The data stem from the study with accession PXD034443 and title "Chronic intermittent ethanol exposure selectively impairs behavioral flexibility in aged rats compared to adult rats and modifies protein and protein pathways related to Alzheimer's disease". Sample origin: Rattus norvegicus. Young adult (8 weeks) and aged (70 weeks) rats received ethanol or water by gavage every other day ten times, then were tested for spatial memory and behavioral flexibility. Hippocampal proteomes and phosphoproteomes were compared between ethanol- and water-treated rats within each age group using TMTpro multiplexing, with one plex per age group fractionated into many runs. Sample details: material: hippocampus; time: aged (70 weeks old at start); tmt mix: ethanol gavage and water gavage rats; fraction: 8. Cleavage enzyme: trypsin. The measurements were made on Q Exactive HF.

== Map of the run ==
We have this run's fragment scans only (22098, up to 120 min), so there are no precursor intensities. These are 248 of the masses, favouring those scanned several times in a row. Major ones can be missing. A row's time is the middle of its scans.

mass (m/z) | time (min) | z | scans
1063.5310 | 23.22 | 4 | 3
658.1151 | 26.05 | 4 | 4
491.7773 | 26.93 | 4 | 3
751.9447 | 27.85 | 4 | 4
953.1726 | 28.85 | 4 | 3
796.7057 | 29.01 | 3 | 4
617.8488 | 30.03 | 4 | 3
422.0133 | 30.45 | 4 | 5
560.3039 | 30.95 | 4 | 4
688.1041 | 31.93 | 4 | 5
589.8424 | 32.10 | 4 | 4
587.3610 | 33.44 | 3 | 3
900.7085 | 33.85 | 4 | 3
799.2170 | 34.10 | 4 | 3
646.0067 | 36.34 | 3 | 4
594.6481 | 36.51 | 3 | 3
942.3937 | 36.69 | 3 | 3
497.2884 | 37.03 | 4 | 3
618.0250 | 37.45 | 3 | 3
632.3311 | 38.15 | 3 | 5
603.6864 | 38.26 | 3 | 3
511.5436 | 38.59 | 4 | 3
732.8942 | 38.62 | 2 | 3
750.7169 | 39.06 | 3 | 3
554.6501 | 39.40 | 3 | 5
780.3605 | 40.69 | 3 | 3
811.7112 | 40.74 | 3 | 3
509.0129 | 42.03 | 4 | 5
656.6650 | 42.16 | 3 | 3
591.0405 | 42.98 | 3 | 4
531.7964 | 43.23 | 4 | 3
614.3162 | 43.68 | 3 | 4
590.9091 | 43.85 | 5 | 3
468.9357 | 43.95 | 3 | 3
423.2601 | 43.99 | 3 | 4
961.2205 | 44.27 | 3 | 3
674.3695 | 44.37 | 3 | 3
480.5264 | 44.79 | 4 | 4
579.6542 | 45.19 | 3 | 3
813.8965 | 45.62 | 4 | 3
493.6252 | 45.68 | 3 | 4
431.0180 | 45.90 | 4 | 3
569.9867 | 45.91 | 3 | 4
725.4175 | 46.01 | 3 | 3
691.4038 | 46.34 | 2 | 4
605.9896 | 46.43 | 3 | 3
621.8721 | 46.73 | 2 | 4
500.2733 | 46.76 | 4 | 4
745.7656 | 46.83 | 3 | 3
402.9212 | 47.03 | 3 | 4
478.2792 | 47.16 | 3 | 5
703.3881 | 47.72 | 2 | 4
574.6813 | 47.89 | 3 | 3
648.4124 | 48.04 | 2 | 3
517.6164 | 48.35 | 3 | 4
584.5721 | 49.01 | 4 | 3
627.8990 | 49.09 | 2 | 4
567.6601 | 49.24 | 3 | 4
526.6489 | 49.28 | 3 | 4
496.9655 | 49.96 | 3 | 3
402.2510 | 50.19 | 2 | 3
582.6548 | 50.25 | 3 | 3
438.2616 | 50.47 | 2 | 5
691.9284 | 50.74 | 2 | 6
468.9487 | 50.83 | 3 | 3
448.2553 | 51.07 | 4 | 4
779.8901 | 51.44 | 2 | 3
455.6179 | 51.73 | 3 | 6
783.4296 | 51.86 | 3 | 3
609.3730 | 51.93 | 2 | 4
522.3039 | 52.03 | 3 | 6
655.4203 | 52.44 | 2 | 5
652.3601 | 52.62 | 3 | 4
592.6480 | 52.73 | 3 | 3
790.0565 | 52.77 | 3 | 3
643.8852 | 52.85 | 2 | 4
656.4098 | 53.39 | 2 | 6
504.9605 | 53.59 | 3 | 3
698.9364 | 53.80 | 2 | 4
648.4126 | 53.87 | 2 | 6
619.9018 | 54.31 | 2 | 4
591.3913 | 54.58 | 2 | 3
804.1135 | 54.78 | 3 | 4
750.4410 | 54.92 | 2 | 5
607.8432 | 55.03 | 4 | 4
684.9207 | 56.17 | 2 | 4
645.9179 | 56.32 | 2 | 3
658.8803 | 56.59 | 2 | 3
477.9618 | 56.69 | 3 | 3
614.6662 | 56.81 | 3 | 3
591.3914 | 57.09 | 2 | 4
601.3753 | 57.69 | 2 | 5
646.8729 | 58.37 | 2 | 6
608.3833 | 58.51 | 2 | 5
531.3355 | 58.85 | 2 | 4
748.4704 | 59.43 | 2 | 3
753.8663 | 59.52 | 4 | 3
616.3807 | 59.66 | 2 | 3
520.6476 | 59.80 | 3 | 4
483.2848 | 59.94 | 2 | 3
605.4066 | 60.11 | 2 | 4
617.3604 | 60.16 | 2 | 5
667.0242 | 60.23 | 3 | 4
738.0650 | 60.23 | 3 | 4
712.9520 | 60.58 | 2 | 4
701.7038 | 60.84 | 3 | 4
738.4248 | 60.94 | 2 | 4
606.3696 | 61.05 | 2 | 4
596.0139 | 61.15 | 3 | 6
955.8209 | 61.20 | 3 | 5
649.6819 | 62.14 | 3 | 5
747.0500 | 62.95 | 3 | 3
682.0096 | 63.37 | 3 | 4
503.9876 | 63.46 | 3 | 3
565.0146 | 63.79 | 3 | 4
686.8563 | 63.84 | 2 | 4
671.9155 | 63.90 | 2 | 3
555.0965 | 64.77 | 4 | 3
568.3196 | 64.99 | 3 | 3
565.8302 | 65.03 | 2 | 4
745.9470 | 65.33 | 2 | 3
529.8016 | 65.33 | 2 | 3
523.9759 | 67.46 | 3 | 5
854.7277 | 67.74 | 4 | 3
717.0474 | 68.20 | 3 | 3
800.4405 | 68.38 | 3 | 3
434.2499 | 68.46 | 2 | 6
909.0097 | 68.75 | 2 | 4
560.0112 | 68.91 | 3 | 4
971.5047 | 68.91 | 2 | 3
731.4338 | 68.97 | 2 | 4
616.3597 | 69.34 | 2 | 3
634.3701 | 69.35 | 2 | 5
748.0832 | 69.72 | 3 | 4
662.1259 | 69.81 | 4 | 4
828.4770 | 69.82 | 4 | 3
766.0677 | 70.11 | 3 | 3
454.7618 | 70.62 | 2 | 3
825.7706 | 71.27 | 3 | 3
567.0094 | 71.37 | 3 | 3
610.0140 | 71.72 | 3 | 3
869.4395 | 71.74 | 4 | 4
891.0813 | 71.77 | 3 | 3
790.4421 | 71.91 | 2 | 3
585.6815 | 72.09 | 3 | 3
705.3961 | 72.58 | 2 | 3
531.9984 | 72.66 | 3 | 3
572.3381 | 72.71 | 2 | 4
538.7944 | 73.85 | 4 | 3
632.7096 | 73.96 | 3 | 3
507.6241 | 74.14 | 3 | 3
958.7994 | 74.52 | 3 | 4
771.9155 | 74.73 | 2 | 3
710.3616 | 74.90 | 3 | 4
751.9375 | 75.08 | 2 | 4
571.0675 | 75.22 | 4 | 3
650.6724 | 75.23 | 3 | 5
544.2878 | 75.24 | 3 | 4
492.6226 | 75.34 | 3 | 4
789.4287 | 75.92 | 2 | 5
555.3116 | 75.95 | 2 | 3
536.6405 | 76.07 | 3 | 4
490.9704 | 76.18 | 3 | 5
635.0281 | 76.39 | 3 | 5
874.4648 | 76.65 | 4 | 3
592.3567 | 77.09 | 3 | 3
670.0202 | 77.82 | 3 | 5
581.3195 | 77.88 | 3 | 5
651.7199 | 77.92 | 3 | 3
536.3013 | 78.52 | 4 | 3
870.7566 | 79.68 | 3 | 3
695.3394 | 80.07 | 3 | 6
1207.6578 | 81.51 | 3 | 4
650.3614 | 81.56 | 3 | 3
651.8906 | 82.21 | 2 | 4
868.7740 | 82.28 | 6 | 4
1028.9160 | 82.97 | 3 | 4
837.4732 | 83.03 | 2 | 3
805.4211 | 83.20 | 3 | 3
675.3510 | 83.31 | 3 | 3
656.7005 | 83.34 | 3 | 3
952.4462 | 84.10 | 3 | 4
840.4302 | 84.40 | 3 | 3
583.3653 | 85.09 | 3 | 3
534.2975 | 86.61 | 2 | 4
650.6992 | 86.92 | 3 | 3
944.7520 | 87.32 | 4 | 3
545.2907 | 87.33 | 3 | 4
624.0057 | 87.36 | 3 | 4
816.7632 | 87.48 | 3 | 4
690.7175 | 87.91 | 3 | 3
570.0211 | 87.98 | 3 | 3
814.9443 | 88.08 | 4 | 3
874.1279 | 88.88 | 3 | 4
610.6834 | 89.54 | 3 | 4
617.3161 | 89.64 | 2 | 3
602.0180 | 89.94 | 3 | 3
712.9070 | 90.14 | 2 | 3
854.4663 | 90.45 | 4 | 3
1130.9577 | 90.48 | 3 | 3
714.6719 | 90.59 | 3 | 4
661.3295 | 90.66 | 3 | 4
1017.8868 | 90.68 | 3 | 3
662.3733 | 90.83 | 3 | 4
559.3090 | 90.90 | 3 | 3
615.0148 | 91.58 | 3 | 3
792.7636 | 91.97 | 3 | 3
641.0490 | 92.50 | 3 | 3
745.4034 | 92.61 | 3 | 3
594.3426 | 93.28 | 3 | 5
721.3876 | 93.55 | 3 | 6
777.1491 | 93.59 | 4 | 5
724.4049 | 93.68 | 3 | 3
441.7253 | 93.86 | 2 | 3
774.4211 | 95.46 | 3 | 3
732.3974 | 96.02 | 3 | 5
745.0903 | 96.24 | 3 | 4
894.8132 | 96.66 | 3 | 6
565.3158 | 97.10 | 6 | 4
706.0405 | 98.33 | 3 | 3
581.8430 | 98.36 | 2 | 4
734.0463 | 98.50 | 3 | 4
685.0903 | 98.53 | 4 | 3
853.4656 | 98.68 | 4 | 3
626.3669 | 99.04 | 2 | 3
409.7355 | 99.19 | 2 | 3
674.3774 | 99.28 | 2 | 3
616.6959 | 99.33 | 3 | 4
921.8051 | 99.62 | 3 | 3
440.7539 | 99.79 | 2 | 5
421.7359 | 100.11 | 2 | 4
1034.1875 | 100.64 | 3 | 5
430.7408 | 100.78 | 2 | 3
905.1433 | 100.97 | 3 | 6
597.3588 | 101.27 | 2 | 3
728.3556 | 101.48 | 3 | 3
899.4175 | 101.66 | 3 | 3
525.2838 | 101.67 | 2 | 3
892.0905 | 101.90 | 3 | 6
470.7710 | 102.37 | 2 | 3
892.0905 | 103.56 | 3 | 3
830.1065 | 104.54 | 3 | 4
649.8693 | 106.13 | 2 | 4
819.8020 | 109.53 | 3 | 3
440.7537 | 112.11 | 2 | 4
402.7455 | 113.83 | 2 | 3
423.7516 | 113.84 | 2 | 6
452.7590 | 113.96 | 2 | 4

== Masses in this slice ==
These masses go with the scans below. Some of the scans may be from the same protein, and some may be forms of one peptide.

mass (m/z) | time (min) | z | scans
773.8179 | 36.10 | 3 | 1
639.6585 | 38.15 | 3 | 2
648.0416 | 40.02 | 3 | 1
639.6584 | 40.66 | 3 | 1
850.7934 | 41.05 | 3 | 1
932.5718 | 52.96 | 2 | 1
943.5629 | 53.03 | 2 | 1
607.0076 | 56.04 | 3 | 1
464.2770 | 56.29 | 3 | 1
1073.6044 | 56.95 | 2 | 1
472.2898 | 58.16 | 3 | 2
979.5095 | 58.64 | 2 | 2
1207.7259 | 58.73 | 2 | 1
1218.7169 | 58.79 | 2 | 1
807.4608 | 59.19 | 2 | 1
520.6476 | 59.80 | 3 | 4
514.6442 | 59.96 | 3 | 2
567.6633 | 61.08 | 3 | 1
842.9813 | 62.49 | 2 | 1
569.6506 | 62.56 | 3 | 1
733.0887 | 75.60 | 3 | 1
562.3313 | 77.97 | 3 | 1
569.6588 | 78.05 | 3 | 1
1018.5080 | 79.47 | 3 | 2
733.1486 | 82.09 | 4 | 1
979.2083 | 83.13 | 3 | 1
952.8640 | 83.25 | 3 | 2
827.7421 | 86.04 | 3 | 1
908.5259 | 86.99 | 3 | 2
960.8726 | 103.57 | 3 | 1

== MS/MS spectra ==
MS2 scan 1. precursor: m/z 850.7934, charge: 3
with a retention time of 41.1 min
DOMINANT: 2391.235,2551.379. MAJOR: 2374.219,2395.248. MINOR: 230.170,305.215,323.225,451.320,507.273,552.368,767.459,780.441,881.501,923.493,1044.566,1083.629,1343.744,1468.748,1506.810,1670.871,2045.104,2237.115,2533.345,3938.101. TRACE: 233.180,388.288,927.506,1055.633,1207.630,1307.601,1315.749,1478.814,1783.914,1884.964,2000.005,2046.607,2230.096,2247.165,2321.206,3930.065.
Proposed sequence: (tmtpro)-SDSGK(tmtpro)PYYYNSQTK(tmtpro)
P(correct): 0.99
Not ruled out: none in contention
Protein: Pre-mRNA processing factor 40 homolog A (Prpf40a, A0A8I5ZVY5)
Explained peaks: 451.320 -> y1 | 552.368 -> y2 | 767.459 -> y4 | 881.501 -> y5 | 1044.566 -> y6 | 1207.630 -> y7 | 507.273 -> b2 | 1083.629 -> b5 | 1343.744 -> b7 | 1506.810 -> b8 | 1783.914 -> b10 | 1055.633 -> a5 | 1315.749 -> a7 | 1478.814 -> a8 | 305.215 -> whole tag

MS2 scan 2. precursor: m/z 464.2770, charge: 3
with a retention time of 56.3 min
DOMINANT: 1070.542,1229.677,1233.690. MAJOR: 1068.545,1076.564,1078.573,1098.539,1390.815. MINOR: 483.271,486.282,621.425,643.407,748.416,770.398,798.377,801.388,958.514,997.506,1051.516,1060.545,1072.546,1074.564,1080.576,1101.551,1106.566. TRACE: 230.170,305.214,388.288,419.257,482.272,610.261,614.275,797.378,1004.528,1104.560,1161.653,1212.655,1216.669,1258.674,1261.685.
Proposed sequence: unassigned

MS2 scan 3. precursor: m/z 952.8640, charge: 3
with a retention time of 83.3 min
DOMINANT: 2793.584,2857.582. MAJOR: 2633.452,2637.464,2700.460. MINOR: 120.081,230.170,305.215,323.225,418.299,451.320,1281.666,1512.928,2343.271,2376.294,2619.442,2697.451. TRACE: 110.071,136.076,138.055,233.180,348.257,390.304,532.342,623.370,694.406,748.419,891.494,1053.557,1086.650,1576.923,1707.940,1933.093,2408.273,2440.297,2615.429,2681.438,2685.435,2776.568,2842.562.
Proposed sequence: (tmtpro)-INTQEYLDVLGRPM(ox)VLAGDK(tmtpro)
P(correct): 0.90
Not ruled out: none in contention
Protein: Voltage-dependent calcium channel subunit alpha-2/delta-1 (Cacna2d1, P54290)
Explained peaks: 451.320 -> y1 | 623.370 -> y3 | 694.406 -> y4 | 418.299 -> b1 | 532.342 -> b2 | 1053.557 -> b6 | 1281.666 -> b8 | 1086.650 -> y8-CH4SO | 390.304 -> a1 | 136.076 -> imm(Y) | 305.215 -> whole tag

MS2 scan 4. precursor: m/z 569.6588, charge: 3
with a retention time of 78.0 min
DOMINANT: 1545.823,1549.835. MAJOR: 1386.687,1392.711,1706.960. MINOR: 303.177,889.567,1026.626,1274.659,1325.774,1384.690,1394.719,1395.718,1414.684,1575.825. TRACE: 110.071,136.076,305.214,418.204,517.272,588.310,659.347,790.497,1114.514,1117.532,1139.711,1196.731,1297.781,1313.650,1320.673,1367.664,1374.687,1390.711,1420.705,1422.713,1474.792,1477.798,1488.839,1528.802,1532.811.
Proposed sequence: no peptide assigned

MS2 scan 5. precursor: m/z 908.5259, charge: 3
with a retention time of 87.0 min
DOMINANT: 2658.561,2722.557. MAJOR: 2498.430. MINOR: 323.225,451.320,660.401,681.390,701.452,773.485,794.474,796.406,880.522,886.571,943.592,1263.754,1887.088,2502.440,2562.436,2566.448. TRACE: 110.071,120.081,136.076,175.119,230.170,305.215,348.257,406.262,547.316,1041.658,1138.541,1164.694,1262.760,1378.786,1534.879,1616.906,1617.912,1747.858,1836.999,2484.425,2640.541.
Proposed sequence: (tmtpro)-NQLILGVM(ox)GVDVSLEDIK(tmtpro)R
P(correct): 0.99
Not ruled out: none in contention
Protein: Voltage-dependent calcium channel subunit alpha-2/delta-1 (Cacna2d1, P54290)
Explained peaks: 175.119 -> y1 | 1164.694 -> y7 | 1263.754 -> y8 | 1378.786 -> y9 | 1534.879 -> y11 | 547.316 -> b2 | 660.401 -> b3 | 773.485 -> b4 | 886.571 -> b5 | 943.592 -> b6 | 681.390 -> y9-NH3++ | 1617.912 -> y12-CH4SO | 1887.088 -> y15-CH4SO | 305.215 -> whole tag

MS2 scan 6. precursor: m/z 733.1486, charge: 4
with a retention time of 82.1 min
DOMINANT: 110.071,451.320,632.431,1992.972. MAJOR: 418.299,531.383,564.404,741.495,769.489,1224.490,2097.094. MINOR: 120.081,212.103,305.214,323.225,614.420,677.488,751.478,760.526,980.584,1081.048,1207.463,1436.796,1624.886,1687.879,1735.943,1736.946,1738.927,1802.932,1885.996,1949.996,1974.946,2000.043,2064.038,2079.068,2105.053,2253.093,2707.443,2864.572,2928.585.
Proposed sequence: (tmtpro)-IITHPNFNGNTLDNDIM(ox)LIK(tmtpro) with a sodium ion in place of a proton (+21.982 Da) (unlocalised)
P(correct): 0.90
Not ruled out: none in contention
Protein: Trypsin (P00761, Sus scrofa), a common contaminant
Explained peaks: 451.320 -> y1 | 564.404 -> y2 | 677.488 -> y3 | 1802.932 -> y13 | 1949.996 -> y14 | 2064.038 -> y15 | 1081.048 -> y16++ | 418.299 -> b1 | 531.383 -> b2 | 632.431 -> b3 | 769.489 -> b4 | 980.584 -> b6 | 1992.972 -> b15 | 2253.093 -> b17 | 760.526 -> y4-CH4SO | 1624.886 -> y12-CH4SO | 1738.927 -> y13-CH4SO | 1885.996 -> y14-CH4SO | 2000.043 -> y15-CH4SO | 2097.094 -> y16-CH4SO | 614.420 -> b3-H2O | 751.478 -> b4-H2O | 1974.946 -> b15-H2O | 741.495 -> a4 | 212.103 -> internal PN | 110.071 -> imm(H) | 120.081 -> imm(F) | 305.214 -> whole tag

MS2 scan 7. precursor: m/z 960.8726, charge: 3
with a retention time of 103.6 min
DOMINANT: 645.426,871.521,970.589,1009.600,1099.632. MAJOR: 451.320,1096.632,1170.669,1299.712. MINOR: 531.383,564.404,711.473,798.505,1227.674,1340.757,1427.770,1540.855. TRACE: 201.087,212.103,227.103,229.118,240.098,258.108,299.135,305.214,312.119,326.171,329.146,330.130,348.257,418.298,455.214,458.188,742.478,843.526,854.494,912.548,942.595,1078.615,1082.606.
Proposed sequence: (tmtpro)-LLNPEVEAEQILMSPNSFIK(tmtpro)
P(correct): 0.99
Not ruled out: none in contention
Protein: Nuclear pore membrane glycoprotein 210 (Nup210, P11654)
Explained peaks: 451.320 -> y1 | 564.404 -> y2 | 711.473 -> y3 | 798.505 -> y4 | 912.548 -> y5 | 1009.600 -> y6 | 1096.632 -> y7 | 1227.674 -> y8 | 1340.757 -> y9 | 418.298 -> b1 | 531.383 -> b2 | 645.426 -> b3 | 742.478 -> b4 | 871.521 -> b5 | 970.589 -> b6 | 1099.632 -> b7 | 1170.669 -> b8 | 1299.712 -> b9 | 1427.770 -> b10 | 1540.855 -> b11 | 1078.615 -> y7-H2O | 854.494 -> b5-NH3 | 1082.606 -> b7-NH3 | 843.526 -> a5 | 942.595 -> a6 | 201.087 -> internal EA | 212.103 -> internal NP | 227.103 -> internal PE | 229.118 -> internal EV | 240.098 -> internal EQ-H2O | 258.108 -> internal EQ | 299.135 -> internal SPN | 312.119 -> internal EAE-H2O | 326.171 -> internal PEV | 329.146 -> internal AEQ | 330.130 -> internal EAE | 455.214 -> internal PEVE | 458.188 -> internal EAEQ | 305.214 -> whole tag

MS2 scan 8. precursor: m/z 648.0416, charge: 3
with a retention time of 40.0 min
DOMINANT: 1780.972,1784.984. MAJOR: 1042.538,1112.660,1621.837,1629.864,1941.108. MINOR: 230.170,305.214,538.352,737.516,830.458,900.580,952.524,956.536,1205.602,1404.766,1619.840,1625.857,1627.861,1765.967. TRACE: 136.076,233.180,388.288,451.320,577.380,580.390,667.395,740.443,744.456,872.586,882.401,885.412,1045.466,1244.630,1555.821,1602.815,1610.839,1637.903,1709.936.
Proposed sequence: (tmtpro)-K(tmtpro)YPDYESK(tmtpro)
P(correct): 0.99
Not ruled out: none in contention
Protein: Hypoxia up-regulated protein 1 (Hyou1, A0A8J8XLC6)
Explained peaks: 451.320 -> y1 | 538.352 -> y2 | 667.395 -> y3 | 830.458 -> y4 | 1042.538 -> y6 | 1205.602 -> y7 | 737.516 -> b1 | 900.580 -> b2 | 1112.660 -> b4 | 1404.766 -> b6 | 872.586 -> a2 | 136.076 -> imm(Y) | 305.214 -> whole tag

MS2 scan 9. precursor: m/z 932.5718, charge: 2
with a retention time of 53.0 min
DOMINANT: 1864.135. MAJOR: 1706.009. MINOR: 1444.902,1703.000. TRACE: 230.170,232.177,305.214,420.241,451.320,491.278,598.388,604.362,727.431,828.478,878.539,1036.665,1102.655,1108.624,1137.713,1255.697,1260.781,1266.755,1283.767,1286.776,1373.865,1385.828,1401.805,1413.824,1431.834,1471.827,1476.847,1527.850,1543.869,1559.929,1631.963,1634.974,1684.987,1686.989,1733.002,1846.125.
Proposed sequence: (tmtpro)-DALK(tmtpro)TEFK(tmtpro)
P(correct): 0.99
Not ruled out: none in contention
Protein: ATP synthase F(1) complex subunit epsilon, mitochondrial (Atp5f1e, P29418)
Explained peaks: 451.320 -> y1 | 598.388 -> y2 | 727.431 -> y3 | 828.478 -> y4 | 1260.781 -> y5 | 1373.865 -> y6 | 1444.902 -> y7 | 420.241 -> b1 | 491.278 -> b2 | 604.362 -> b3 | 1036.665 -> b4 | 1137.713 -> b5 | 1266.755 -> b6 | 1413.824 -> b7 | 1385.828 -> a7 | 1864.135 -> parent | 305.214 -> whole tag

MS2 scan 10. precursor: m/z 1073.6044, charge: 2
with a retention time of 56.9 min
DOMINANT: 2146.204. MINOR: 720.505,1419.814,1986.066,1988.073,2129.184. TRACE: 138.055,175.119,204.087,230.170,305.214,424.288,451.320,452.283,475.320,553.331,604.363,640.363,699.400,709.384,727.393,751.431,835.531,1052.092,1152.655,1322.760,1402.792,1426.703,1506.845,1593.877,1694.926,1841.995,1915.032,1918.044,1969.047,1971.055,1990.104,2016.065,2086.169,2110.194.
Proposed sequence: (tmtpro)-FTSSPGLSTEDLK(tmtpro)R
P(correct): 0.99
Not ruled out: none in contention
Protein: Peripheral plasma membrane protein CASK (Cask, Q62915)
Explained peaks: 175.119 -> y1 | 720.505 -> y3 | 835.531 -> y4 | 1152.655 -> y7 | 1322.760 -> y9 | 1419.814 -> y10 | 1506.845 -> y11 | 1593.877 -> y12 | 1694.926 -> y13 | 452.283 -> b1 | 553.331 -> b2 | 640.363 -> b3 | 727.393 -> b4 | 1426.703 -> b11 | 1402.792 -> y10-NH3 | 709.384 -> b4-H2O | 424.288 -> a1 | 699.400 -> a4 | 2146.204 -> parent | 305.214 -> whole tag

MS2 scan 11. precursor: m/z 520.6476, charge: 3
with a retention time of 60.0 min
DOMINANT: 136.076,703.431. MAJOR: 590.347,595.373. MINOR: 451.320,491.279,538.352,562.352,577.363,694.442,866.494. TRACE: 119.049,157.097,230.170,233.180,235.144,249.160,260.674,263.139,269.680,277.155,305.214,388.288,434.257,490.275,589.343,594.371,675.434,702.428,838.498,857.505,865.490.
Proposed sequence: (tmtpro)-EGVLYVGSK(tmtpro)
P(correct): 0.99
Not ruled out: none in contention
Protein: Beta-synuclein (Sncb, Q63754) (or a close relative)
Explained peaks: 451.320 -> y1 | 538.352 -> y2 | 269.680 -> y2++ | 595.373 -> y3 | 694.442 -> y4 | 857.505 -> y5 | 434.257 -> b1 | 491.279 -> b2 | 590.347 -> b3 | 703.431 -> b4 | 866.494 -> b5 | 260.674 -> y2-H2O++ | 577.363 -> y3-H2O | 562.352 -> a3 | 675.434 -> a4 | 838.498 -> a5 | 157.097 -> internal GV | 235.144 -> internal YV-CO | 249.160 -> internal LY-CO | 263.139 -> internal YV | 277.155 -> internal LY | 136.076 -> imm(Y) | 305.214 -> whole tag

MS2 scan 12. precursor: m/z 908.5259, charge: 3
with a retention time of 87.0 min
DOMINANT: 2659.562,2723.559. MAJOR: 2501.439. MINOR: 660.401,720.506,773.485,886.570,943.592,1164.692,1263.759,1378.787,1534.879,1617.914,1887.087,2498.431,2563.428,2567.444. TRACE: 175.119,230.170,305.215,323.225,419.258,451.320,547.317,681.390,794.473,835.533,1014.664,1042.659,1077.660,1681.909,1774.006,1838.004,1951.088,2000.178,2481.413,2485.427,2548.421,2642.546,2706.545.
Same precursor as scan 5 and at about the same time. The peaks in common include that scan's b4, b5, b6, y1, y7, y8, y9 and y11.
Proposed sequence: (tmtpro)-NQLILGVM(ox)GVDVSLEDIK(tmtpro)R
P(correct): 0.99
Not ruled out: none in contention
Protein: Voltage-dependent calcium channel subunit alpha-2/delta-1 (Cacna2d1, P54290)
Explained peaks: 175.119 -> y1 | 720.506 -> y3 | 835.533 -> y4 | 1077.660 -> y6 | 1164.692 -> y7 | 1263.759 -> y8 | 1378.787 -> y9 | 1534.879 -> y11 | 1681.909 -> y12 | 1838.004 -> y14 | 1951.088 -> y15 | 419.258 -> b1 | 547.317 -> b2 | 660.401 -> b3 | 773.485 -> b4 | 886.570 -> b5 | 943.592 -> b6 | 1042.659 -> b7 | 681.390 -> y9-NH3++ | 1617.914 -> y12-CH4SO | 1774.006 -> y14-CH4SO | 1887.087 -> y15-CH4SO | 2000.178 -> y16-CH4SO | 1014.664 -> a7 | 2723.559 -> parent | 305.215 -> whole tag

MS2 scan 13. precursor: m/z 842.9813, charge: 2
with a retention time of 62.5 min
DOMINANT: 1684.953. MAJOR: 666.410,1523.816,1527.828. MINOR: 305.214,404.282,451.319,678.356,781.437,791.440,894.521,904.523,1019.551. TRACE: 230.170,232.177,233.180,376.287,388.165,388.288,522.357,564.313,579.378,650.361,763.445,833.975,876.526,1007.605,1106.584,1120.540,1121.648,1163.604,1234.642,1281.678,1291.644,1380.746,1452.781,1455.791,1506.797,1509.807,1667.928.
Proposed sequence: (tmtpro)-VC(cam)NLIDSGAK(tmtpro)
P(correct): 0.99
Not ruled out: none in contention
Protein: Methylmalonate-semialdehyde/malonate-semialdehyde dehydrogenase [acylating], mitochondrial (Aldh6a1, Q02253)
Explained peaks: 451.319 -> y1 | 522.357 -> y2 | 579.378 -> y3 | 666.410 -> y4 | 781.437 -> y5 | 894.521 -> y6 | 1007.605 -> y7 | 1121.648 -> y8 | 1281.678 -> y9 | 404.282 -> b1 | 564.313 -> b2 | 678.356 -> b3 | 791.440 -> b4 | 904.523 -> b5 | 1019.551 -> b6 | 1106.584 -> b7 | 1163.604 -> b8 | 1234.642 -> b9 | 376.287 -> a1 | 650.361 -> a3 | 763.445 -> a4 | 876.526 -> a5 | 833.975 -> parent-H2O++ | 1684.953 -> parent | 388.165 -> internal C(cam)NL | 305.214 -> whole tag

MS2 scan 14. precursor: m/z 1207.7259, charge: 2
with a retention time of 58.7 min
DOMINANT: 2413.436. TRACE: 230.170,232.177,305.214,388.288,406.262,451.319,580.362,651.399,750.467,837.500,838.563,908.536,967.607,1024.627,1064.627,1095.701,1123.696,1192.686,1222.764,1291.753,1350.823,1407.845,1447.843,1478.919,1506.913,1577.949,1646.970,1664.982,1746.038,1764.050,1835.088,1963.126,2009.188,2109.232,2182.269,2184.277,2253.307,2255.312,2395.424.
Proposed sequence: (tmtpro)-TK(tmtpro)EGVVQGVASVAEK(tmtpro)
P(correct): 0.99
Not ruled out: none in contention
Protein: Beta-synuclein (Sncb, Q63754)
Explained peaks: 451.319 -> y1 | 580.362 -> y2 | 651.399 -> y3 | 750.467 -> y4 | 837.500 -> y5 | 908.536 -> y6 | 1064.627 -> y8 | 1192.686 -> y9 | 1291.753 -> y10 | 1447.843 -> y12 | 2009.188 -> y14 | 406.262 -> b1 | 838.563 -> b2 | 967.607 -> b3 | 1024.627 -> b4 | 1123.696 -> b5 | 1222.764 -> b6 | 1350.823 -> b7 | 1407.845 -> b8 | 1506.913 -> b9 | 1577.949 -> b10 | 1664.982 -> b11 | 1764.050 -> b12 | 1835.088 -> b13 | 1646.970 -> b11-H2O | 1746.038 -> b12-H2O | 1095.701 -> a5 | 1478.919 -> a9 | 305.214 -> whole tag

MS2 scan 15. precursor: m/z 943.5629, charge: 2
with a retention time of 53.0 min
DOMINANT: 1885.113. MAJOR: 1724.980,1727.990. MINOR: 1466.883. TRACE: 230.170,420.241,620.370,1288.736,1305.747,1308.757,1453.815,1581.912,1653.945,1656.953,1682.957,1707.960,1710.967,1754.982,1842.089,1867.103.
Proposed sequence: (tmtpro)-DALK(tmtpro)TEFK(tmtpro) with a sodium ion in place of a proton (+21.982 Da); the site is not settled
P(correct): 0.40
Not ruled out: anything else (prob. 0.60)
Protein: ATP synthase F(1) complex subunit epsilon, mitochondrial (Atp5f1e, P29418), if the peptide is right
Explained peaks: 1466.883 -> y7 | 420.241 -> b1 | 1288.736 -> b6

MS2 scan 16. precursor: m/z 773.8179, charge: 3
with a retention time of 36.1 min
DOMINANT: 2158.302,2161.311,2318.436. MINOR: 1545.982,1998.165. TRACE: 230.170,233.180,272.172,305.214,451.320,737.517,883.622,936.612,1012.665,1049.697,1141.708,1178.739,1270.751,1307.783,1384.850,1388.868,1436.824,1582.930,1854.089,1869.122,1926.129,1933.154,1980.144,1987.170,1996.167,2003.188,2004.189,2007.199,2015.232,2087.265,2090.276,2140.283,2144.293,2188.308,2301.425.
Proposed sequence: (tmtpro)-K(tmtpro)AQIEEEK(tmtpro)K(tmtpro)
P(correct): 0.90
Not ruled out: none in contention
Protein: N(alpha)-acetyltransferase 15, NatA auxiliary subunit (Naa15, D3ZD89)
Explained peaks: 451.320 -> y1 | 883.622 -> y2 | 1012.665 -> y3 | 1141.708 -> y4 | 1270.751 -> y5 | 1582.930 -> y8 | 737.517 -> b1 | 936.612 -> b3 | 1049.697 -> b4 | 1178.739 -> b5 | 1307.783 -> b6 | 1436.824 -> b7 | 1869.122 -> b8 | 305.214 -> whole tag

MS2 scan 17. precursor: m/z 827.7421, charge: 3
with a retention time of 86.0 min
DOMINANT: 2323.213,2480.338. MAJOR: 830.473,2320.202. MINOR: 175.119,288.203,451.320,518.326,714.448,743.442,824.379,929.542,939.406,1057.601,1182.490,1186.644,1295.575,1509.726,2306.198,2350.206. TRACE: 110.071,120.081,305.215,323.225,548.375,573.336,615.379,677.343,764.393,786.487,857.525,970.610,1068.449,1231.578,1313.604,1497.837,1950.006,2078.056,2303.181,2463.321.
Proposed sequence: (tmtpro)-ENEM(ox)DENLEQVSGIIGN(deam)LR
P(correct): 0.95
Not ruled out: none in contention
Protein: Synaptosomal-associated protein 25 (Snap25, P60881)
Explained peaks: 175.119 -> y1 | 288.203 -> y2 | 573.336 -> y5 | 743.442 -> y7 | 830.473 -> y8 | 929.542 -> y9 | 1057.601 -> y10 | 1186.644 -> y11 | 677.343 -> b3 | 824.379 -> b4 | 939.406 -> b5 | 1068.449 -> b6 | 1182.490 -> b7 | 1295.575 -> b8 | 1231.578 -> b8-CH4SO | 305.215 -> whole tag

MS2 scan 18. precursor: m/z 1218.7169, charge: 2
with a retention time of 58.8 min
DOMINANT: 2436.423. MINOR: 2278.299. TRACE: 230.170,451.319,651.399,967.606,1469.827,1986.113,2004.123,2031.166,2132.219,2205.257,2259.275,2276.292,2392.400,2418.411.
Proposed sequence: (tmtpro)-TK(tmtpro)EGVVQGVASVAEK(tmtpro) plus a sodium ion in place of a proton (+21.982 Da), site not determined
P(correct): 0.40
Not ruled out: anything else (prob. 0.60)
Protein: Beta-synuclein (Sncb, Q63754), if the peptide is right
Explained peaks: 451.319 -> y1 | 1469.827 -> y12 | 2031.166 -> y14 | 967.606 -> b3 | 1986.113 -> b14 | 2436.423 -> parent

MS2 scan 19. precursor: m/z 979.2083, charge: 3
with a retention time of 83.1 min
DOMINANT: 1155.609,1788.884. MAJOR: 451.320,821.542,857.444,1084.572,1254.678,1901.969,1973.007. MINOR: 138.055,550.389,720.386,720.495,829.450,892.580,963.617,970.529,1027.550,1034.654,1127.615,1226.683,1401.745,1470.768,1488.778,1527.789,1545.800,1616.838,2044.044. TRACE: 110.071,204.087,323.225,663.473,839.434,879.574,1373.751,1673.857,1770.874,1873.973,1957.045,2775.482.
Proposed sequence: (tmtpro)-EQASHLGGAVFSGAGN(deam)IAAATGLVK(tmtpro)
P(correct): 0.98
Not ruled out: none in contention
Protein: Beta-synuclein (Sncb, Q63754)
Explained peaks: 451.320 -> y1 | 550.389 -> y2 | 663.473 -> y3 | 720.495 -> y4 | 821.542 -> y5 | 892.580 -> y6 | 963.617 -> y7 | 1034.654 -> y8 | 720.386 -> b4 | 857.444 -> b5 | 970.529 -> b6 | 1027.550 -> b7 | 1084.572 -> b8 | 1155.609 -> b9 | 1254.678 -> b10 | 1401.745 -> b11 | 1488.778 -> b12 | 1545.800 -> b13 | 1616.838 -> b14 | 1673.857 -> b15 | 1788.884 -> b16 | 1901.969 -> b17 | 1973.007 -> b18 | 2044.044 -> b19 | 839.434 -> b5-H2O | 1470.768 -> b12-H2O | 1527.789 -> b13-H2O | 1770.874 -> b16-H2O | 829.450 -> a5 | 1127.615 -> a9 | 1226.683 -> a10 | 1373.751 -> a11 | 1873.973 -> a17 | 110.071 -> imm(H)

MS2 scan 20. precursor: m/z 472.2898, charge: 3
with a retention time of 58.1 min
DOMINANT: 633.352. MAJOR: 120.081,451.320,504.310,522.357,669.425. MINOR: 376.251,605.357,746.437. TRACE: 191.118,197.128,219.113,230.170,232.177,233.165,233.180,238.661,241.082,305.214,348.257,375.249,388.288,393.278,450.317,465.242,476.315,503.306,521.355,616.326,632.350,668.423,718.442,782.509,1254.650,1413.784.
Proposed sequence: (tmtpro)-AQEIFAK(tmtpro)
P(correct): 0.99
Not ruled out: none in contention
Protein: Voltage-dependent calcium channel subunit alpha-2/delta-1 (Cacna2d1, P54290)
Explained peaks: 451.320 -> y1 | 522.357 -> y2 | 669.425 -> y3 | 782.509 -> y4 | 376.251 -> b1 | 504.310 -> b2 | 633.352 -> b3 | 746.437 -> b4 | 616.326 -> b3-NH3 | 348.257 -> a1 | 476.315 -> a2 | 605.357 -> a3 | 718.442 -> a4 | 191.118 -> internal FA-CO | 219.113 -> internal FA | 120.081 -> imm(F) | 305.214 -> whole tag

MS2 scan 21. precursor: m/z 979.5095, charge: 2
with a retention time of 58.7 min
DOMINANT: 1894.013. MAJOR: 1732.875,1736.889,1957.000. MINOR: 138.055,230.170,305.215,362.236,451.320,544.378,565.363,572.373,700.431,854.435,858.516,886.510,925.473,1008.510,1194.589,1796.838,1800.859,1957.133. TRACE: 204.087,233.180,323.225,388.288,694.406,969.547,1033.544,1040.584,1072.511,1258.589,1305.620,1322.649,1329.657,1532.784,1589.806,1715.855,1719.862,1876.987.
Proposed sequence: (tmtpro)-GPIQWM(ox)AC(cam)ENK(tmtpro)
P(correct): 0.99
Not ruled out: none in contention
Protein: Voltage-dependent calcium channel subunit alpha-2/delta-1 (Cacna2d1, P54290)
Explained peaks: 451.320 -> y1 | 565.363 -> y2 | 694.406 -> y3 | 854.435 -> y4 | 925.473 -> y5 | 1072.511 -> y6 | 1258.589 -> y7 | 362.236 -> b1 | 572.373 -> b3 | 700.431 -> b4 | 886.510 -> b5 | 1033.544 -> b6 | 1008.510 -> y6-CH4SO | 1194.589 -> y7-CH4SO | 1322.649 -> y8-CH4SO | 1532.784 -> y10-CH4SO | 969.547 -> b6-CH4SO | 1040.584 -> b7-CH4SO | 1329.657 -> b9-CH4SO | 544.378 -> a3 | 858.516 -> a5 | 305.215 -> whole tag

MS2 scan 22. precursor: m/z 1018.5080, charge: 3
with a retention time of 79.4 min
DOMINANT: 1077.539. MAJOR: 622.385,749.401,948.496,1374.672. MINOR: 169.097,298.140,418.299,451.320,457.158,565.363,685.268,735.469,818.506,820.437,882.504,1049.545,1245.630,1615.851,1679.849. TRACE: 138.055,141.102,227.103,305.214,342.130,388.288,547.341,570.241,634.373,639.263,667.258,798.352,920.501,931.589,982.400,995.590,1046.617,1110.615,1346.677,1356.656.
Proposed sequence: (tmtpro)-IESDAQEPAEPEDDLDIM(ox)LGNK(tmtpro)
P(correct): 0.99
Not ruled out: none in contention
Protein: Eukaryotic translation initiation factor 2 subunit 2 (Eif2s2, A6KI11)
Explained peaks: 451.320 -> y1 | 565.363 -> y2 | 622.385 -> y3 | 735.469 -> y4 | 882.504 -> y5 | 995.590 -> y6 | 1110.615 -> y7 | 1679.849 -> y12 | 418.299 -> b1 | 547.341 -> b2 | 634.373 -> b3 | 749.401 -> b4 | 820.437 -> b5 | 948.496 -> b6 | 1077.539 -> b7 | 1245.630 -> b9 | 1374.672 -> b10 | 818.506 -> y5-CH4SO | 931.589 -> y6-CH4SO | 1046.617 -> y7-CH4SO | 1615.851 -> y12-CH4SO | 1356.656 -> b10-H2O | 920.501 -> a6 | 1049.545 -> a7 | 1346.677 -> a10 | 141.102 -> internal PA-CO | 169.097 -> internal PA | 227.103 -> internal EP | 298.140 -> internal EPA | 342.130 -> internal PED | 457.158 -> internal PEDD | 570.241 -> internal PEDDL | 639.263 -> internal PAEPED | 685.268 -> internal PEDDLD | 305.214 -> whole tag

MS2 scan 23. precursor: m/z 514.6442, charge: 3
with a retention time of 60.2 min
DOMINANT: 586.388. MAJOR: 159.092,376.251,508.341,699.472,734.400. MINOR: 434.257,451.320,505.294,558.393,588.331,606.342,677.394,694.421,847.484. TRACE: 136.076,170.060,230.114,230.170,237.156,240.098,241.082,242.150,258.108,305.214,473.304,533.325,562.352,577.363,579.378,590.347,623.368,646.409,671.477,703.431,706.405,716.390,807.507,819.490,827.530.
Proposed sequence: (tmtpro)-EGVLYVGS(-h2o)K(tmtpro)
P(correct): 0.35
Not ruled out: (tmtpro)-EATIMIQK(tmtpro) (prob. 0.25); anything else (prob. 0.40)
Protein: Beta-synuclein (Sncb, Q63754) (or a close relative), if the peptide is right
Explained peaks for the first candidate: 451.320 -> y1 | 577.363 -> y3 | 434.257 -> b1 | 590.347 -> b3 | 703.431 -> b4 | 562.352 -> a3 | 136.076 -> imm(Y) | 305.214 -> whole tag

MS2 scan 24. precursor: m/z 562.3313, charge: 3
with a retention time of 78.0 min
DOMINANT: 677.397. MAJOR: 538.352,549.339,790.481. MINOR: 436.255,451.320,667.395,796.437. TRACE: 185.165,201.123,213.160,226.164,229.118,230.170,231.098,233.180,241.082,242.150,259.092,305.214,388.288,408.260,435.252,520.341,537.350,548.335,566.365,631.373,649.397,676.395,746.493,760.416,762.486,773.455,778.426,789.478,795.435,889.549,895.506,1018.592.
Proposed sequence: (tmtpro)-MLQLVEESK(tmtpro)
P(correct): 0.99
Not ruled out: none in contention
Protein: Synaptosomal-associated protein 25 (Snap25, P60881)
Explained peaks: 451.320 -> y1 | 226.164 -> y1++ | 538.352 -> y2 | 667.395 -> y3 | 796.437 -> y4 | 895.506 -> y5 | 436.255 -> b1 | 549.339 -> b2 | 677.397 -> b3 | 790.481 -> b4 | 889.549 -> b5 | 1018.592 -> b6 | 520.341 -> y2-H2O | 778.426 -> y4-H2O | 773.455 -> b4-NH3 | 408.260 -> a1 | 649.397 -> a3 | 762.486 -> a4 | 185.165 -> internal LV-CO | 201.123 -> internal VE-CO | 213.160 -> internal LV | 229.118 -> internal VE | 231.098 -> internal EE-CO | 241.082 -> internal EE-H2O | 242.150 -> internal LQ | 259.092 -> internal EE | 305.214 -> whole tag

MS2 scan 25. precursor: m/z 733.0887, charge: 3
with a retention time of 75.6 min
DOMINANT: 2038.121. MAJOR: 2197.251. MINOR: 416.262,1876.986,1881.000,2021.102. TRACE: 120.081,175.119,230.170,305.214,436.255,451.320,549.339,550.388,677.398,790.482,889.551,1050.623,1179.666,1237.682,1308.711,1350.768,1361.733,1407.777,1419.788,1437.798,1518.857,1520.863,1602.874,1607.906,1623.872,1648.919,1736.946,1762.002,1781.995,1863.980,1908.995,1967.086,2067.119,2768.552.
Relative to scan 24, the neutral mass is about 512.27 Da heavier. Recurring here: that scan's b1, b2, b3, b4 and b5. Moved by the same mass: scan 24's y2 to 1050.623 (y7 here), y3 to 1179.666 (y8 here), y4 to 1308.711 (y9 here), y5 to 1407.777 (y10 here).
Proposed sequence: (tmtpro)-MLQLVEESK(tmtpro)DAGIR
P(correct): 0.99
Not ruled out: none in contention
Protein: Synaptosomal-associated protein 25 (Snap25, P60881)
Explained peaks: 175.119 -> y1 | 416.262 -> y4 | 1050.623 -> y7 | 1179.666 -> y8 | 1308.711 -> y9 | 1407.777 -> y10 | 1520.863 -> y11 | 1648.919 -> y12 | 1762.002 -> y13 | 436.255 -> b1 | 549.339 -> b2 | 677.398 -> b3 | 790.482 -> b4 | 889.551 -> b5 | 1781.995 -> b10 | 2197.251 -> parent | 305.214 -> whole tag

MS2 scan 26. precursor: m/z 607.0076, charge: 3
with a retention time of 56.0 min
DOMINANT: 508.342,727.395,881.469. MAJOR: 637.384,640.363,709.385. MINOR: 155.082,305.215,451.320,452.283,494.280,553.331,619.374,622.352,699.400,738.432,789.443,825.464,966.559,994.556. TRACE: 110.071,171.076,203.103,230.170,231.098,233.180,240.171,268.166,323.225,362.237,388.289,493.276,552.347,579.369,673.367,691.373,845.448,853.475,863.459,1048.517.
Proposed sequence: (tmtpro)-FTSSPGLSTEGK(tmtpro)
P(correct): 0.99
Not ruled out: none in contention
Protein: a variant or close relative of Peripheral plasma membrane protein CASK (Cask, Q62915)
Explained peaks: 451.320 -> y1 | 508.342 -> y2 | 637.384 -> y3 | 738.432 -> y4 | 825.464 -> y5 | 452.283 -> b1 | 553.331 -> b2 | 640.363 -> b3 | 727.395 -> b4 | 881.469 -> b6 | 994.556 -> b7 | 619.374 -> y3-H2O | 622.352 -> b3-H2O | 709.385 -> b4-H2O | 863.459 -> b6-H2O | 699.400 -> a4 | 853.475 -> a6 | 966.559 -> a7 | 155.082 -> internal PG | 203.103 -> internal TE-CO | 231.098 -> internal TE | 268.166 -> internal PGL | 305.215 -> whole tag

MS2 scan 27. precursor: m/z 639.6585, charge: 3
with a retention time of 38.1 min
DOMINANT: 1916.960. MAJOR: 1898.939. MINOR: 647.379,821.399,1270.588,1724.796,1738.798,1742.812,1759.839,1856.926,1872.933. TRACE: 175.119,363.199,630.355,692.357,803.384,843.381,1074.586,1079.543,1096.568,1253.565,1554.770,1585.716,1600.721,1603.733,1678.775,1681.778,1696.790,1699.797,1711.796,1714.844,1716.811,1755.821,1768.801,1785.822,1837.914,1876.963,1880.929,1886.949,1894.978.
Proposed sequence: (tmtpro)-RADQLADESLESTR + a sodium ion in place of a proton (+21.982 Da) (site open)
P(correct): 0.40
Not ruled out: anything else (prob. 0.60)
Protein: Synaptosomal-associated protein 25 (Snap25, P60881), if the peptide is right
Explained peaks: 175.119 -> y1 | 363.199 -> y3 | 692.357 -> y6 | 821.399 -> y7 | 1270.588 -> y11 | 647.379 -> b3 | 1096.568 -> b7 | 1554.770 -> b11 | 803.384 -> y7-H2O | 1253.565 -> y11-NH3 | 630.355 -> b3-NH3 | 1079.543 -> b7-NH3 | 1916.960 -> parent

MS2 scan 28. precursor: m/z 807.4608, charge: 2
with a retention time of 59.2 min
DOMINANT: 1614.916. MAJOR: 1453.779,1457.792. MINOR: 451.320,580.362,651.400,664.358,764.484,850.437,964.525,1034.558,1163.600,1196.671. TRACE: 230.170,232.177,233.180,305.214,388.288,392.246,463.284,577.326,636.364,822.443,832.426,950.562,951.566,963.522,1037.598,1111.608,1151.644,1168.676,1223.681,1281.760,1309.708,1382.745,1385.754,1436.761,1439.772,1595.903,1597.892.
Proposed sequence: (tmtpro)-SANSWLAEK(tmtpro)
P(correct): 0.99
Not ruled out: none in contention
Protein: SBF1/SBF2 domain-containing protein (6430548M08Rikl, A6IZL7)
Explained peaks: 451.320 -> y1 | 580.362 -> y2 | 651.400 -> y3 | 764.484 -> y4 | 950.562 -> y5 | 1037.598 -> y6 | 1151.644 -> y7 | 392.246 -> b1 | 463.284 -> b2 | 577.326 -> b3 | 664.358 -> b4 | 850.437 -> b5 | 963.522 -> b6 | 1034.558 -> b7 | 1163.600 -> b8 | 832.426 -> b5-H2O | 636.364 -> a4 | 822.443 -> a5 | 305.214 -> whole tag

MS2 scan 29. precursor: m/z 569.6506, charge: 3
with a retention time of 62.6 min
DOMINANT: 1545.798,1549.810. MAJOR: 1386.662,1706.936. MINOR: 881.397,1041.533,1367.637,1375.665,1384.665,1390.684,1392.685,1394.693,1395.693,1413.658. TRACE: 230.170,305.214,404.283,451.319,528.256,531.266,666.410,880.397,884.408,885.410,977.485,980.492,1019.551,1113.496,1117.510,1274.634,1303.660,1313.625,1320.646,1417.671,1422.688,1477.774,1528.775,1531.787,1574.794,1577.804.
Proposed sequence: (tmtpro)-VC(cam)NLIDSGAK(tmtpro) plus a sodium ion in place of a proton (+21.982 Da), site not determined
P(correct): 0.25
Not ruled out: anything else (prob. 0.75)
Protein: Methylmalonate-semialdehyde/malonate-semialdehyde dehydrogenase [acylating], mitochondrial (Aldh6a1, Q02253), if the peptide is right
Explained peaks: 451.319 -> y1 | 666.410 -> y4 | 1303.660 -> y9 | 404.283 -> b1 | 1041.533 -> b6 | 1706.936 -> parent | 305.214 -> whole tag

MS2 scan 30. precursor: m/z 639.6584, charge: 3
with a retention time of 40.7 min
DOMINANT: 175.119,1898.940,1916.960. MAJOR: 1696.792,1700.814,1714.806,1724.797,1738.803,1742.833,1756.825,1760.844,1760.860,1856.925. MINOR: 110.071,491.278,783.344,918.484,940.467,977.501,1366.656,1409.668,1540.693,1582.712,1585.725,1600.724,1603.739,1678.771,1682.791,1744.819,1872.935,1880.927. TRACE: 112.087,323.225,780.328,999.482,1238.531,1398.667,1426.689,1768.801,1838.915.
Proposed sequence: (tmtpro)-ADQLADESLESTRR with a sodium ion in place of a proton (+21.982 Da); the site is not settled
P(correct): 0.40
Not ruled out: anything else (prob. 0.60)
Protein: Synaptosomal-associated protein 25 (Snap25, P60881), if the peptide is right
Explained peaks: 175.119 -> y1 | 977.501 -> y8 | 1426.689 -> y12 | 491.278 -> b2 | 940.467 -> b6 | 1398.667 -> b10 | 1409.668 -> y12-NH3 | 1916.960 -> parent | 112.087 -> imm(R-NH3)

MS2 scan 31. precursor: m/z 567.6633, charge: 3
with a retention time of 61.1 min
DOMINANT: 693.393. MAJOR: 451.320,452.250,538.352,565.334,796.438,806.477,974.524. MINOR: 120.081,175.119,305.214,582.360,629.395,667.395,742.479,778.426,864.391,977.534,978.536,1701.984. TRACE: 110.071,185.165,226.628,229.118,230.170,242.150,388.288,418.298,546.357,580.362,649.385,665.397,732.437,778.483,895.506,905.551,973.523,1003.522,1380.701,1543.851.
Relative to scan 24, the neutral mass is about 16.00 Da heavier. The peaks in common include that scan's y1, y2, y3, y4 and y5. Moved by the same mass: that scan's b1 to 452.250, b2 to 565.334, b3 to 693.393, b4 to 806.477, b5 to 905.551.
Proposed sequence: (tmtpro)-M(ox)LQLVEESK(tmtpro)
P(correct): 0.99
Not ruled out: none in contention
Protein: Synaptosomal-associated protein 25 (Snap25, P60881)
Explained peaks: 451.320 -> y1 | 538.352 -> y2 | 667.395 -> y3 | 796.438 -> y4 | 895.506 -> y5 | 452.250 -> b1 | 565.334 -> b2 | 693.393 -> b3 | 806.477 -> b4 | 905.551 -> b5 | 649.385 -> y3-H2O | 778.426 -> y4-H2O | 629.395 -> b3-CH4SO | 742.479 -> b4-CH4SO | 665.397 -> a3 | 778.483 -> a4 | 229.118 -> internal VE | 242.150 -> internal LQ | 305.214 -> whole tag

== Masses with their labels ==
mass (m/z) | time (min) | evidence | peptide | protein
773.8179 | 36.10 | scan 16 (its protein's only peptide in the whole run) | (tmtpro)-K(tmtpro)AQIEEEK(tmtpro)K(tmtpro) | Naa15 (rests on one peptide)
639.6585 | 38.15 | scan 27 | (tmtpro)-RADQLADESLESTR + a sodium ion in place of a proton (+21.982 Da) (site open) (only a guess) | Snap25, if the peptide is right
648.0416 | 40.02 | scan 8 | (tmtpro)-K(tmtpro)YPDYESK(tmtpro) | Hyou1
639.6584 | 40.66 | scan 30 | (tmtpro)-ADQLADESLESTRR with a sodium ion in place of a proton (+21.982 Da) (unlocalised) (only a guess) | Snap25, if the peptide is right
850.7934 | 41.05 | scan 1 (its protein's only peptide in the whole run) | (tmtpro)-SDSGK(tmtpro)PYYYNSQTK(tmtpro) | Prpf40a (rests on one peptide)
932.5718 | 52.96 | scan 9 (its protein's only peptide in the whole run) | (tmtpro)-DALK(tmtpro)TEFK(tmtpro) | Atp5f1e (rests on one peptide)
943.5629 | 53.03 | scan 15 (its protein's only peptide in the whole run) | (tmtpro)-DALK(tmtpro)TEFK(tmtpro) plus a sodium ion in place of a proton (+21.982 Da), site not determined (only a guess) | Atp5f1e, if the peptide is right (rests on one peptide)
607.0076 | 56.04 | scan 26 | (tmtpro)-FTSSPGLSTEGK(tmtpro) | a variant or close relative of Cask
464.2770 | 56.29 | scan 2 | unknown | -
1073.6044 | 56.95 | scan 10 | (tmtpro)-FTSSPGLSTEDLK(tmtpro)R | Cask
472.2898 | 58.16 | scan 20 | (tmtpro)-AQEIFAK(tmtpro) | Cacna2d1
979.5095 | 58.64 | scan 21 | (tmtpro)-GPIQWM(ox)AC(cam)ENK(tmtpro) | Cacna2d1
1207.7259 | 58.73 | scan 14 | (tmtpro)-TK(tmtpro)EGVVQGVASVAEK(tmtpro) | Sncb
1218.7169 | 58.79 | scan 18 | (tmtpro)-TK(tmtpro)EGVVQGVASVAEK(tmtpro) plus a sodium ion in place of a proton (+21.982 Da), site not determined (only a guess) | Sncb, if the peptide is right
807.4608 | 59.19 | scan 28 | (tmtpro)-SANSWLAEK(tmtpro) | SBF1/SBF2 domain-containing protein (A6IZL7)
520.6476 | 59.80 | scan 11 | (tmtpro)-EGVLYVGSK(tmtpro) | Sncb (or a close relative)
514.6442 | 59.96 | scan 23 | (tmtpro)-EGVLYVGS(-h2o)K(tmtpro) (only a guess) | Sncb (or a close relative), if the peptide is right
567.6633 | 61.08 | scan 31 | (tmtpro)-M(ox)LQLVEESK(tmtpro) | Snap25
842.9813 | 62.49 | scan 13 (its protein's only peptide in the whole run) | (tmtpro)-VC(cam)NLIDSGAK(tmtpro) | Aldh6a1 (rests on one peptide)
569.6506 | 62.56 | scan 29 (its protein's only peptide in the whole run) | (tmtpro)-VC(cam)NLIDSGAK(tmtpro) and a sodium ion in place of a proton (+21.982 Da), position not fixed by the fragments (only a guess) | Aldh6a1, if the peptide is right (rests on one peptide)
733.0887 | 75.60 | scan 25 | (tmtpro)-MLQLVEESK(tmtpro)DAGIR | Snap25
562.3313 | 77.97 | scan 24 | (tmtpro)-MLQLVEESK(tmtpro) | Snap25
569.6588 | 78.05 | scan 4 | unknown | -
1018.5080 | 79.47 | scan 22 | (tmtpro)-IESDAQEPAEPEDDLDIM(ox)LGNK(tmtpro) | Eif2s2
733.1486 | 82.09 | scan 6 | (tmtpro)-IITHPNFNGNTLDNDIM(ox)LIK(tmtpro) + a sodium ion in place of a proton (+21.982 Da) (site open) | Trypsin (P00761) of Sus scrofa, a contaminant
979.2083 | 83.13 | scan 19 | (tmtpro)-EQASHLGGAVFSGAGN(deam)IAAATGLVK(tmtpro) | Sncb
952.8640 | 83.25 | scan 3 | (tmtpro)-INTQEYLDVLGRPM(ox)VLAGDK(tmtpro) | Cacna2d1
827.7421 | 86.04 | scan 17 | (tmtpro)-ENEM(ox)DENLEQVSGIIGN(deam)LR | Snap25
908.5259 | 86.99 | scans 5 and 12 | (tmtpro)-NQLILGVM(ox)GVDVSLEDIK(tmtpro)R | Cacna2d1
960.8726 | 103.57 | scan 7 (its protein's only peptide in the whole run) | (tmtpro)-LLNPEVEAEQILMSPNSFIK(tmtpro) | Nup210 (rests on one peptide)

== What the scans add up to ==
- Scans 3, 5, 12, 20 and 21: 4 peptides of Voltage-dependent calcium channel subunit alpha-2/delta-1 (Cacna2d1, P54290). These scans cover residues 368-374, 396-406, 420-439 and 480-498 of its 1091 residues.
- Scans 10 and 26: 2 peptides of Peripheral plasma membrane protein CASK (Cask, Q62915) or of its close relatives.
- Scans 11, 14 and 19: 3 peptides of Beta-synuclein (Sncb, Q63754). These scans cover residues 35-58 and 61-85 of its 137 residues. 1 of the peptides could also come from a close relative. Scans 18 and 23 may belong here too.
- Scans 17, 24, 25 and 31: 3 peptides of Synaptosomal-associated protein 25 (Snap25, P60881). These scans cover residues 32-45 and 143-161 of its 206 residues. Scans 27 and 30 may belong here too.